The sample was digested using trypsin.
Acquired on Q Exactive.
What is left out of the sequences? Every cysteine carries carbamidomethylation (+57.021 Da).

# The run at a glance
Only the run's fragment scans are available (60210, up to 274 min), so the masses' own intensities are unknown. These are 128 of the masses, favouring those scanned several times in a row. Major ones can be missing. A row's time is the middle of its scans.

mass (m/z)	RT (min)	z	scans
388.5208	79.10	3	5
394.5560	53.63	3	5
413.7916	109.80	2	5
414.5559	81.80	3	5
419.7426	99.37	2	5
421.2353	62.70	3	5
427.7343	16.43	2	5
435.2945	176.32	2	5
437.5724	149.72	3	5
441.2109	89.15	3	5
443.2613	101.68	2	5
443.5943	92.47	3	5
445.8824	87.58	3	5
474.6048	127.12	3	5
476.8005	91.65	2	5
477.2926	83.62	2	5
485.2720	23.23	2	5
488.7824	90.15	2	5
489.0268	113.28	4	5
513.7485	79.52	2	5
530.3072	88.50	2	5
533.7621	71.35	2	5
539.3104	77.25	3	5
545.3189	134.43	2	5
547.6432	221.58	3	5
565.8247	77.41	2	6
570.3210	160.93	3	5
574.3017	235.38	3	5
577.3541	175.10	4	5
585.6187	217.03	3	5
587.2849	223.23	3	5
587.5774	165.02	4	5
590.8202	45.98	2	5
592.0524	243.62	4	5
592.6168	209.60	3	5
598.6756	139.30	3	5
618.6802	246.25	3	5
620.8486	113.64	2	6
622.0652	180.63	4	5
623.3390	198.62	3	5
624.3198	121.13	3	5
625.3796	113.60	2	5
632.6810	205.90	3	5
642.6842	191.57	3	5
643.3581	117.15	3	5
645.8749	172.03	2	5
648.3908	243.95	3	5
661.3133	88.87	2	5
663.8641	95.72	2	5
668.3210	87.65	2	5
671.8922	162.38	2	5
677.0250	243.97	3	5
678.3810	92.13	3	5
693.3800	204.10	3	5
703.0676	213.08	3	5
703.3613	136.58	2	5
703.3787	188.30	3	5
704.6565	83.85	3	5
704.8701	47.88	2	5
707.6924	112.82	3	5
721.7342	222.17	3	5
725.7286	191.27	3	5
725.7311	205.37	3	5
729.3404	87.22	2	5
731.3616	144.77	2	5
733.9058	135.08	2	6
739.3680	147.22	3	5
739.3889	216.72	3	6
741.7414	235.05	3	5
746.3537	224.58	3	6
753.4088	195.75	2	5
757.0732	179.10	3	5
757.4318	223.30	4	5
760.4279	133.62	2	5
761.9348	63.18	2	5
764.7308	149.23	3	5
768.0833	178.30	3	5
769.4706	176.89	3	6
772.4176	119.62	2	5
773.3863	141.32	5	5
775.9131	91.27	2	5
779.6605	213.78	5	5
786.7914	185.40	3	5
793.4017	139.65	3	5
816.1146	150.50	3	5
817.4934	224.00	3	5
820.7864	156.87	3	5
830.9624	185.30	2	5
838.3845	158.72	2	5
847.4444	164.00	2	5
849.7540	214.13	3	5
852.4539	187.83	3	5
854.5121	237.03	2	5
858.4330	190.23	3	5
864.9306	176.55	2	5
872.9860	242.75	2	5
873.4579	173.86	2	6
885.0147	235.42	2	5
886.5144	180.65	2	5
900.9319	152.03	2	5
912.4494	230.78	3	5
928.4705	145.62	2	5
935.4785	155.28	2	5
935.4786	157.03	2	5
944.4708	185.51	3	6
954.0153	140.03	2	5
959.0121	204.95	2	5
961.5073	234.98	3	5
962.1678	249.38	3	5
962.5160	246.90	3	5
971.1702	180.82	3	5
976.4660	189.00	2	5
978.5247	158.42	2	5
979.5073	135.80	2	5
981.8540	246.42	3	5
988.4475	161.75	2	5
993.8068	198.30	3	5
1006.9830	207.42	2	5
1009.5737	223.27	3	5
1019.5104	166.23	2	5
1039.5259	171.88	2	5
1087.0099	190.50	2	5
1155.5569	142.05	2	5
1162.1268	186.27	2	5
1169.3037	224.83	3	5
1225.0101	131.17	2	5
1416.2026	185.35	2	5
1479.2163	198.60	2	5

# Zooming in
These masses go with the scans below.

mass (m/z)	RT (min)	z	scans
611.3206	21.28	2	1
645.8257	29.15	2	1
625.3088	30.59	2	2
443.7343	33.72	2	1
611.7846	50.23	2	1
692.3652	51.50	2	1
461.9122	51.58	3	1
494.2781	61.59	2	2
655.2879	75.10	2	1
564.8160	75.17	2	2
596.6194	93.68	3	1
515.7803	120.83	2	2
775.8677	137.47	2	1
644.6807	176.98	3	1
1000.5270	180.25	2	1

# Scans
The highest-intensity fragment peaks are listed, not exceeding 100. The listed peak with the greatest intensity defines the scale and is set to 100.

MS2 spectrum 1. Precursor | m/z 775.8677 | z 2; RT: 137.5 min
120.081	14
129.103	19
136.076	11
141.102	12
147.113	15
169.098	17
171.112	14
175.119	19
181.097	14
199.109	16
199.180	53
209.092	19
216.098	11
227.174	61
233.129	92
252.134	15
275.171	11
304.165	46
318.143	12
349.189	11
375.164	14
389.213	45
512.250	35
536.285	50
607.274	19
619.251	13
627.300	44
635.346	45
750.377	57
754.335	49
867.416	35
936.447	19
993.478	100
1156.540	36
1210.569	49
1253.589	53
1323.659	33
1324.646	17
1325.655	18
Matched peaks: 147.11 y1+ +K, 275.17 y2+ +Q, 389.21 y3+ +N, 536.29 y4+ +F, 635.35 y5+ +V, 750.38 y6+ +D, 936.45 y7+ +W, 993.48 y8+ +G, 1156.54 y9+ +Y, 1253.59 y10+ +P, 627.30 y10++, 129.10 y1-H2O+, 209.09 b2-H2O+, 199.11 a2+, 141.10 internal PA-CO, 169.10 internal PA, 318.14 internal PYG, 619.25 internal PYGWD, 120.08 Imm-F, 136.08 Imm-Y
Best match: EPAPYGWDVFNQK (secure)

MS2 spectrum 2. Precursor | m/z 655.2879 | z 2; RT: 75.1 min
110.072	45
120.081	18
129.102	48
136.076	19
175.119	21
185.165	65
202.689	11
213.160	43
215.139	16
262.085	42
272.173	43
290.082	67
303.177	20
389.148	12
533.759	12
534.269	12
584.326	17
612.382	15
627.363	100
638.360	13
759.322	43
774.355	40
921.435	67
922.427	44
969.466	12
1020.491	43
Matched peaks: 175.12 y1+ +R, 272.17 y2+ +P, 774.36 y6+, 921.44 y7+ +F, 1020.49 y8+ +V, 290.08 b2+ +CE, 389.15 b3+ +V, 262.09 a2+, 120.08 Imm-F
Best match: CEVFCDQVPR (probable)

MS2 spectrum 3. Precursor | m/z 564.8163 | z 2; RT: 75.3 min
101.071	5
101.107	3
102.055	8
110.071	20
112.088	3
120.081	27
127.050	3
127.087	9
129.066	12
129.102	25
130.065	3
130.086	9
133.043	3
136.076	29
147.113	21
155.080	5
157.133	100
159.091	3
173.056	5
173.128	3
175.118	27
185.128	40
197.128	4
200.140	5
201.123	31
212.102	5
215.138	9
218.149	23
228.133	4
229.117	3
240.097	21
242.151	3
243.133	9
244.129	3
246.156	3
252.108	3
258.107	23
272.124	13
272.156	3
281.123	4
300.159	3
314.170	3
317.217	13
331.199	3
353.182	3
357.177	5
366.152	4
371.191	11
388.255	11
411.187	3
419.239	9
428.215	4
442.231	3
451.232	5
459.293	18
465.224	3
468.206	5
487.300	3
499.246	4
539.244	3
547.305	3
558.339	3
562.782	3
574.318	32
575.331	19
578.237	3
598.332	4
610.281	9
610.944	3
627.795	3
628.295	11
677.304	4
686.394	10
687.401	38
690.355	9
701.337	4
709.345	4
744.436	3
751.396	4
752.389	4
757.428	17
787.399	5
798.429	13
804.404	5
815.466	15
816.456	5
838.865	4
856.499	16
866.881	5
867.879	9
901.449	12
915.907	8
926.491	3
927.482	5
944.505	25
Matched peaks: 147.11 y1+ +K, 218.15 y2+ +A, 317.22 y3+ +V, 388.26 y4+ +A, 459.29 y5+ +A, 574.32 y6+ +D, 687.40 y7+ +L, 815.47 y8+ +Q, 944.51 y9+ +E, 185.13 b2+ +AL, 314.17 b3+ +E, 442.23 b4+ +Q, 129.10 y1-H2O+, 130.09 y1-NH3+, 200.14 y2-H2O+, 201.12 y2-NH3+, 798.43 y8-NH3+, 926.49 y9-H2O+, 927.48 y9-NH3+, 157.13 a2+, 215.14 internal LE-CO, 229.12 internal LD, 240.10 internal EQ-H2O, 242.15 internal QL, 243.13 internal LE, 258.11 internal EQ, 353.18 internal LEQ-H2O, 357.18 internal QLD, 371.19 internal LEQ, 428.22 internal QLDA, 101.07 Imm-Q, 101.11 Imm-K, 102.06 Imm-E
Best match: ALEQLDAAVAK (secure)

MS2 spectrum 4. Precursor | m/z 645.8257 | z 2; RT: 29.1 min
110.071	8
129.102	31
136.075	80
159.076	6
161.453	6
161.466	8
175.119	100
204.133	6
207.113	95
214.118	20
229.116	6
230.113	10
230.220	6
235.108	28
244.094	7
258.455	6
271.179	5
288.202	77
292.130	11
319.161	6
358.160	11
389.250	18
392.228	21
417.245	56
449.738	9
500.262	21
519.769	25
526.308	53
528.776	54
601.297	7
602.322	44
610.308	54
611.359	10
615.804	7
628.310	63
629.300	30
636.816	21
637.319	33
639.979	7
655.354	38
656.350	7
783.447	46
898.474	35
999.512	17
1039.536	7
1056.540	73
Matched peaks: no ion series assigned
Best match: unassigned

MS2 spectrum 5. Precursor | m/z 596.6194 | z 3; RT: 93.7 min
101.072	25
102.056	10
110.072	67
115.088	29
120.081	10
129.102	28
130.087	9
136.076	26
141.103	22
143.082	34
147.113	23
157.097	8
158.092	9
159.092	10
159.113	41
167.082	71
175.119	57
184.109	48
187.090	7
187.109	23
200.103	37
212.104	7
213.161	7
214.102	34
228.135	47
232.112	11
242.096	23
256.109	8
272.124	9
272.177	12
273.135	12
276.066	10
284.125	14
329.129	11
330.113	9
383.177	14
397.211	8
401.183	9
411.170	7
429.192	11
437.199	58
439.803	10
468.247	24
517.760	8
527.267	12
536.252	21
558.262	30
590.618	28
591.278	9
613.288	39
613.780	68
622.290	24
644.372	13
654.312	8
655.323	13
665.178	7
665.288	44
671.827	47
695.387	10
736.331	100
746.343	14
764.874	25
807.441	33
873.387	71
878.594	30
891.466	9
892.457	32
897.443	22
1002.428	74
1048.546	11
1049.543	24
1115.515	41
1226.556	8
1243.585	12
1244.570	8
Matched peaks: 175.12 y1+ +R, 536.25 y4+ +TME, 665.29 y5+ +E, 736.33 y6+ +A, 873.39 y7+ +H, 437.20 y7++, 1002.43 y8+ +E, 1115.52 y9+ +I, 558.26 y9++, 1243.59 y10+ +Q, 622.29 y10++, 671.83 y11++ +V, 764.87 y13++ +SV, 158.09 y1-NH3+, 1226.56 y10-NH3+, 613.29 y10-H2O++, 613.78 y10-NH3++, 242.10 b2-H2O+, 329.13 b3-H2O+, 330.11 b3-NH3+, 527.27 b5-H2O+, 655.32 b6-H2O+, 897.44 b8-H2O+, 517.76 b9-H2O++, 101.07 a1+, 232.11 a2+, 590.62 precursor-H2O+++, 159.11 internal SV-CO, 187.11 internal SV, 228.14 internal VQ, 102.06 Imm-E, 110.07 Imm-H
Best match: QMSVVQIEHAETMER (secure)

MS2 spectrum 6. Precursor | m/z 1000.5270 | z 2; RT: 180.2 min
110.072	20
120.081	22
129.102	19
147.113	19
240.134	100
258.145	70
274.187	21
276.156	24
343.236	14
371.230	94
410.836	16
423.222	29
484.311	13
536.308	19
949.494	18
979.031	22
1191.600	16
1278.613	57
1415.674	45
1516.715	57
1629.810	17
Matched peaks: 147.11 y1+ +K, 276.16 y2+ +E, 423.22 y3+ +F, 536.31 y4+ +L, 949.49 y8+, 1191.60 y10+ +NQ, 1278.61 y11+ +S, 1415.67 y12+ +H, 1516.72 y13+ +T, 1629.81 y14+ +I, 258.15 b2+ +[+43.0058]-TL, 371.23 b3+ +I, 484.31 b4+ +I, 129.10 y1-H2O+, 240.13 b2-H2O+, 343.24 a3+, 110.07 Imm-H, 120.08 Imm-F
Best match: [+43.0058]-TLIITHSNQALNDLFEK (probable)

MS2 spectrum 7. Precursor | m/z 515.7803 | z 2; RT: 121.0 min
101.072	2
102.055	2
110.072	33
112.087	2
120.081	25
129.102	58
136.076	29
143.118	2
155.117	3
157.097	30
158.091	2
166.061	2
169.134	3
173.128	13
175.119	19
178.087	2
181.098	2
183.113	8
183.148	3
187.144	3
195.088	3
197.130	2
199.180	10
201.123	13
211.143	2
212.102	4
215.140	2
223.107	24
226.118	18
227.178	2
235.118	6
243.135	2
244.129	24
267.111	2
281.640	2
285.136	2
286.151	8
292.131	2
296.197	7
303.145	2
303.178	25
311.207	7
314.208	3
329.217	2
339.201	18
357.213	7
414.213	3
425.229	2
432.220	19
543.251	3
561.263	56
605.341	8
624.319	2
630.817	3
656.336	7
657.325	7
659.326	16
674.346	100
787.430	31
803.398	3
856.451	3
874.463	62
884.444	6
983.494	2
Matched peaks: 175.12 y1+ +R, 303.18 y2+ +Q, 432.22 y3+ +E, 561.26 y4+ +E, 674.35 y5+ +I, 787.43 y6+ +I, 874.46 y7+ +S, 157.10 b1+ +[+43.0058]-L, 244.13 b2+ +S, 357.21 b3+ +I, 158.09 y1-NH3+, 286.15 y2-NH3+, 414.21 y3-H2O+, 543.25 y4-H2O+, 656.34 y5-H2O+, 657.33 y5-NH3+, 226.12 b2-H2O+, 339.20 b3-H2O+, 129.10 a1+, 329.22 a3+, 173.13 internal SI-CO, 183.11 internal SI-H2O, 201.12 internal SI, 215.14 internal IE-CO, 243.14 internal IE, 296.20 internal SII-H2O, 314.21 internal SII, 101.07 Imm-Q, 102.06 Imm-E, 112.09 Imm-R-NH3
Best match: [+43.0058]-LSIIEEQR (probable)

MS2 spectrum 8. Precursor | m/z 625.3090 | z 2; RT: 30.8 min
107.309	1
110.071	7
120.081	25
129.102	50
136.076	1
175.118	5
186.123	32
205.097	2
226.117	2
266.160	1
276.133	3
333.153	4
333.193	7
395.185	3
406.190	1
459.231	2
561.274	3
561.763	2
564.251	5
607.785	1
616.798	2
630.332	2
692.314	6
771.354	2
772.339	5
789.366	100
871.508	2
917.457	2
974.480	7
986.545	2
Matched peaks: 175.12 y1+ +R, 406.19 y3+ +CA, 564.25 y5+ +GT, 692.31 y6+ +Q, 789.37 y7+ +P, 395.19 y7++, 917.46 y8+ +K, 459.23 y8++, 974.48 y9+ +G, 561.27 y10++ +F, 276.13 b3+ +GAF, 333.15 b4+ +G, 771.35 y7-H2O+, 772.34 y7-NH3+, 616.80 precursor-NH3++, 186.12 internal GK, 205.10 internal FG, 226.12 internal PQ, 333.19 internal FGK, 120.08 Imm-F
Best match: GAFGKPQGTCAR (secure)

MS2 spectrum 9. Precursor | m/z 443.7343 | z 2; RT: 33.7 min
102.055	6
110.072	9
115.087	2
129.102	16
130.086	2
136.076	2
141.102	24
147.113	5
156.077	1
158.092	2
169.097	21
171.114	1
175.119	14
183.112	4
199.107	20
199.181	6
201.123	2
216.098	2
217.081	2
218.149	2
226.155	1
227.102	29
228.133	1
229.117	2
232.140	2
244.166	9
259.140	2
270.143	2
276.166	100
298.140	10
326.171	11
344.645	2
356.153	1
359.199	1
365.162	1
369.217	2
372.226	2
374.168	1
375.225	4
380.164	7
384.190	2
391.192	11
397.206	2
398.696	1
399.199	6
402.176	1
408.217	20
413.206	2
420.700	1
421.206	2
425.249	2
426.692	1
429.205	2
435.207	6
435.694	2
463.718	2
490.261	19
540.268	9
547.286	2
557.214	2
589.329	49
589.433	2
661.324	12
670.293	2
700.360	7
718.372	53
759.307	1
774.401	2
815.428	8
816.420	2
Matched peaks: 175.12 y1+ +R, 276.17 y2+ +T, 391.19 y3+ +D, 490.26 y4+ +V, 589.33 y5+ +V, 718.37 y6+ +E, 815.43 y7+ +P, 408.22 y7++, 169.10 b2+ +AP, 298.14 b3+ +E, 397.21 b4+ +V, 158.09 y1-NH3+, 259.14 y2-NH3+, 374.17 y3-NH3+, 700.36 y6-H2O+, 141.10 a2+, 270.14 a3+, 199.11 internal PE-CO, 201.12 internal EV-CO, 217.08 internal DT, 227.10 internal PE, 229.12 internal EV, 326.17 internal PEV, 540.27 internal PEVVD, 102.06 Imm-E
Best match: APEVVDTR (secure)

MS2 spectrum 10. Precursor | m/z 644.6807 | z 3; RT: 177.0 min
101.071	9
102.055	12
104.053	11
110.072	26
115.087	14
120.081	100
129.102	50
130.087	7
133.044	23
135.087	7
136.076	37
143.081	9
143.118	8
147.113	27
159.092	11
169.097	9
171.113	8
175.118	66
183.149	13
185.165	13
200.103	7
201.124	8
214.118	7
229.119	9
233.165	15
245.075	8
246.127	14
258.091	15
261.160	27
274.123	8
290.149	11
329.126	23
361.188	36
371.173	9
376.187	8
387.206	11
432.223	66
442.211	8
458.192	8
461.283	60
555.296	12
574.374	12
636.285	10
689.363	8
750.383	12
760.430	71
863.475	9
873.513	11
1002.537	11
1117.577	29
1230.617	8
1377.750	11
Matched peaks: 175.12 y1+ +R, 461.28 y4+ +GTK, 760.43 y7+ +DAI, 873.51 y8+ +I, 1117.58 y10+ +DE, 169.10 b2+ +AP, 329.13 b3+ +C, 442.21 b4+ +I, 555.30 b5+ +I, 143.12 internal IG-CO, 171.11 internal IG, 201.12 internal ID-CO, 229.12 internal ID, 233.17 internal IF-CO, 245.08 internal DE, 246.13 internal CI-CO, 258.09 internal PC, 261.16 internal IF, 274.12 internal CI, 371.17 internal PCI, 376.19 internal FID, 387.21 internal CII, 102.06 Imm-E, 120.08 Imm-F, 133.04 Imm-C(cam)
Best match: APCIIFIDEIDAIGTKR (secure)

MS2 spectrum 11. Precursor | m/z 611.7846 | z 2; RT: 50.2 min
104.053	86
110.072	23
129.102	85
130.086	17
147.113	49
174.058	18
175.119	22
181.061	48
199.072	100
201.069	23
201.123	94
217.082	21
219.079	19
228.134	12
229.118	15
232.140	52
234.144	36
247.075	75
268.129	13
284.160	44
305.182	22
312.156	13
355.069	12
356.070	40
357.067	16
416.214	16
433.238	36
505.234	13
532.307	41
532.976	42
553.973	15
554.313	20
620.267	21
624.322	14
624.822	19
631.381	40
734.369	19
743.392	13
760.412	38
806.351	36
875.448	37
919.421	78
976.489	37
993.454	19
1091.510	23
Matched peaks: 147.11 y1+ +K, 234.14 y2+ +S, 305.18 y3+ +A, 433.24 y4+ +Q, 532.31 y5+ +V, 631.38 y6+ +V, 760.41 y7+ +E, 875.45 y8+ +D, 976.49 y9+ +T, 1091.51 y10+ +D, 247.08 b2+ +MD, 129.10 y1-H2O+, 130.09 y1-NH3+, 416.21 y4-NH3+, 743.39 y7-NH3+, 219.08 a2+, 104.05 Imm-M
Best match: MDTDEVVQASK (secure)

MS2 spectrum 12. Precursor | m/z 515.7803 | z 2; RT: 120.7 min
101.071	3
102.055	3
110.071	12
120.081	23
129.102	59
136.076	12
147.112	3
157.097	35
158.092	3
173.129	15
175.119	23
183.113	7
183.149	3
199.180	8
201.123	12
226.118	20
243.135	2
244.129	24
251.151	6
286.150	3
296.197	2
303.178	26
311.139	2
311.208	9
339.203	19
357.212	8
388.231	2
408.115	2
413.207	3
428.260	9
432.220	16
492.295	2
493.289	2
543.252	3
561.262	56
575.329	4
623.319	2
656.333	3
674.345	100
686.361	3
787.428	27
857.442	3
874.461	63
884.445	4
The same precursor as scan 7 and at about the same time. Shared peaks include that scan's b3+, y1+, y2+, y3+, y4+, y5+, y6+ and y7+.
Matched peaks: 175.12 y1+ +R, 303.18 y2+ +Q, 432.22 y3+ +E, 561.26 y4+ +E, 674.35 y5+ +I, 787.43 y6+ +I, 874.46 y7+ +S, 157.10 b1+ +[+43.0058]-L, 244.13 b2+ +S, 357.21 b3+ +I, 158.09 y1-NH3+, 286.15 y2-NH3+, 543.25 y4-H2O+, 656.33 y5-H2O+, 857.44 y7-NH3+, 226.12 b2-H2O+, 339.20 b3-H2O+, 129.10 a1+, 173.13 internal SI-CO, 183.11 internal SI-H2O, 201.12 internal SI, 243.14 internal IE, 101.07 Imm-Q, 102.06 Imm-E
Best match: [+43.0058]-LSIIEEQR (probable)

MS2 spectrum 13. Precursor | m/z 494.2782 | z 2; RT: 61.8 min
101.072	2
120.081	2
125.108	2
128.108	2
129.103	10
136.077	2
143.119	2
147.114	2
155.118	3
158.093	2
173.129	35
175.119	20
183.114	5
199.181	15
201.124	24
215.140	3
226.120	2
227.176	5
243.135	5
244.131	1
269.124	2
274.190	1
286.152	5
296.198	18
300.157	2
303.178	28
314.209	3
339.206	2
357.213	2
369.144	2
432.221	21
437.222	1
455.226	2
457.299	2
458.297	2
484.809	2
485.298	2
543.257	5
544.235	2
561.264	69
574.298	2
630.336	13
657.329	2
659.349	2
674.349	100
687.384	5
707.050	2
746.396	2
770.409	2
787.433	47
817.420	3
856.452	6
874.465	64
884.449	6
Against scan 7, the neutral mass is about 43.00 Da lighter. Shared peaks include scan 7's y1+, y2+, y3+, y4+, y5+, y6+ and y7+. Moved by the same mass: that scan's b2+ to 201.12, b3+ to 314.21.
Matched peaks: 175.12 y1+ +R, 303.18 y2+ +Q, 432.22 y3+ +E, 561.26 y4+ +E, 674.35 y5+ +I, 787.43 y6+ +I, 874.47 y7+ +S, 201.12 b2+ +LS, 314.21 b3+ +I, 158.09 y1-NH3+, 286.15 y2-NH3+, 543.26 y4-H2O+, 544.24 y4-NH3+, 770.41 y6-NH3+, 856.45 y7-H2O+, 183.11 b2-H2O+, 296.20 b3-H2O+, 173.13 a2+, 199.18 internal II-CO, 215.14 internal IE-CO, 227.18 internal II, 243.14 internal IE, 101.07 Imm-Q
Best match: LSIIEEQR (secure)

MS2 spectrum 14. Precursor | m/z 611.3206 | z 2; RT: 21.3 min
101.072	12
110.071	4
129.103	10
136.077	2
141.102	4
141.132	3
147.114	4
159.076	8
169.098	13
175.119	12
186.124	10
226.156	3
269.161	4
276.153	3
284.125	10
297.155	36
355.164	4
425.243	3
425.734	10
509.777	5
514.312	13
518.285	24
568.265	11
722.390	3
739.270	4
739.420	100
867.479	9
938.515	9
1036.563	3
Matched peaks: 175.12 y1+ +R, 514.31 y4+ +PNK, 739.42 y6+ +PQ, 867.48 y7+ +Q, 938.52 y8+ +A, 518.29 y9++ +P, 284.13 b3+ +DAP, 355.16 b4+ +A, 722.39 y6-NH3+, 425.73 y7-NH3++, 509.78 y9-NH3++, 159.08 a2+, 141.10 internal AP-CO, 169.10 internal AP, 297.16 internal PAQ, 101.07 Imm-Q
Best match: DAPAQPQPNKR (secure)

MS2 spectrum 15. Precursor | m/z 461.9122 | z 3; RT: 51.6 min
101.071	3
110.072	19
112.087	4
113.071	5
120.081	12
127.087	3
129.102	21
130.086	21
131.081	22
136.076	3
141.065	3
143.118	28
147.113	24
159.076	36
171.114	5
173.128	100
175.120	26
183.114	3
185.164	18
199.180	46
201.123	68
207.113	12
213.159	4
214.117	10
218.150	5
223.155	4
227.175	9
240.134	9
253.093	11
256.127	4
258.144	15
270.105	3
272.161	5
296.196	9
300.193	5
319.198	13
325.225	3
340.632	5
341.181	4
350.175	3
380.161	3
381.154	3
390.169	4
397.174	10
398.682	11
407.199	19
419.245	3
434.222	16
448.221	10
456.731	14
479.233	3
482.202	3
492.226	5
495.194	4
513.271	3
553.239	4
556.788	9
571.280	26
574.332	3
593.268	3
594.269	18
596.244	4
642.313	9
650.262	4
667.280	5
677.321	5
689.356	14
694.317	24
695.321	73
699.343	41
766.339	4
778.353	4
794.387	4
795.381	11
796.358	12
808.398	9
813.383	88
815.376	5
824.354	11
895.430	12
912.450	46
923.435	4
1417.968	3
Matched peaks: 147.11 y1+ +K, 218.15 y2+ +A, 319.20 y3+ +T, 434.22 y4+ +D, 571.28 y5+ +H, 642.31 y6+ +A, 699.34 y7+ +G, 350.18 y7++, 813.38 y8+ +N, 407.20 y8++, 912.45 y9+ +V, 456.73 y9++, 513.27 y10++ +L, 556.79 y11++ +S, 159.08 b2+ +TG, 272.16 b3+ +I, 129.10 y1-H2O+, 130.09 y1-NH3+, 201.12 y2-NH3+, 795.38 y8-H2O+, 796.36 y8-NH3+, 398.68 y8-NH3++, 895.43 y9-NH3+, 448.22 y9-NH3++, 141.07 b2-H2O+, 341.18 b4-H2O+, 131.08 a2+, 143.12 internal GI-CO, 171.11 internal GI, 185.16 internal LV-CO, 213.16 internal LV, 214.12 internal VN, 240.13 internal GIS-H2O, 253.09 internal HD, 258.14 internal GIS, 300.19 internal SLV, 381.15 internal GAHD, 110.07 Imm-H
Best match: TGISLVNGAHDTAK (secure)

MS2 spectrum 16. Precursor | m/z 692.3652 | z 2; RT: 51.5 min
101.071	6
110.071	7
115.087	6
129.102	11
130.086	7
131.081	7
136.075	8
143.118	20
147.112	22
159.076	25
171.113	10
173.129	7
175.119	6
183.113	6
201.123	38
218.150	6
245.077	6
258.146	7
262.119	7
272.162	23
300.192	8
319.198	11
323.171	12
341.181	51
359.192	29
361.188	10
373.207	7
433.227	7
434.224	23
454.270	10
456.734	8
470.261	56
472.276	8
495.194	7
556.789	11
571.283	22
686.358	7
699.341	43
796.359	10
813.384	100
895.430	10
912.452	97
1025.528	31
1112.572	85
The same neutral mass as scan 15, at another charge and at about the same time. The peaks in common include that scan's y3+, y4+, y5+, y7+, y8+, y9+, y9++ and y11++.
Matched peaks: 147.11 y1+ +K, 218.15 y2+ +A, 319.20 y3+ +T, 434.22 y4+ +D, 571.28 y5+ +H, 699.34 y7+ +GA, 813.38 y8+ +N, 912.45 y9+ +V, 456.73 y9++, 1025.53 y10+ +L, 1112.57 y11+ +S, 556.79 y11++, 159.08 b2+ +TG, 272.16 b3+ +I, 359.19 b4+ +S, 472.28 b5+ +L, 129.10 y1-H2O+, 130.09 y1-NH3+, 201.12 y2-NH3+, 796.36 y8-NH3+, 895.43 y9-NH3+, 341.18 b4-H2O+, 454.27 b5-H2O+, 131.08 a2+, 143.12 internal GI-CO, 171.11 internal GI, 258.15 internal GIS, 300.19 internal SLV, 110.07 Imm-H
Best match: TGISLVNGAHDTAK (secure)

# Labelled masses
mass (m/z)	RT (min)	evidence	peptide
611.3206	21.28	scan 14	DAPAQPQPNKR
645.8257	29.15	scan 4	unassigned
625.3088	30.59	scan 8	GAFGKPQGTCAR
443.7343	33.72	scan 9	APEVVDTR
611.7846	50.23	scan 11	MDTDEVVQASK
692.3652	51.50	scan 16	TGISLVNGAHDTAK
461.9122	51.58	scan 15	TGISLVNGAHDTAK
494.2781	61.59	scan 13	LSIIEEQR
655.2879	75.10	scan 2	CEVFCDQVPR
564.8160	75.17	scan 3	ALEQLDAAVAK
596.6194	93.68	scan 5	QMSVVQIEHAETMER
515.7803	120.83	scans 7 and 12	[+43.0058]-LSIIEEQR
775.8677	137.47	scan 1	EPAPYGWDVFNQK
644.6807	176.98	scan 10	APCIIFIDEIDAIGTKR
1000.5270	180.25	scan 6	[+43.0058]-TLIITHSNQALNDLFEK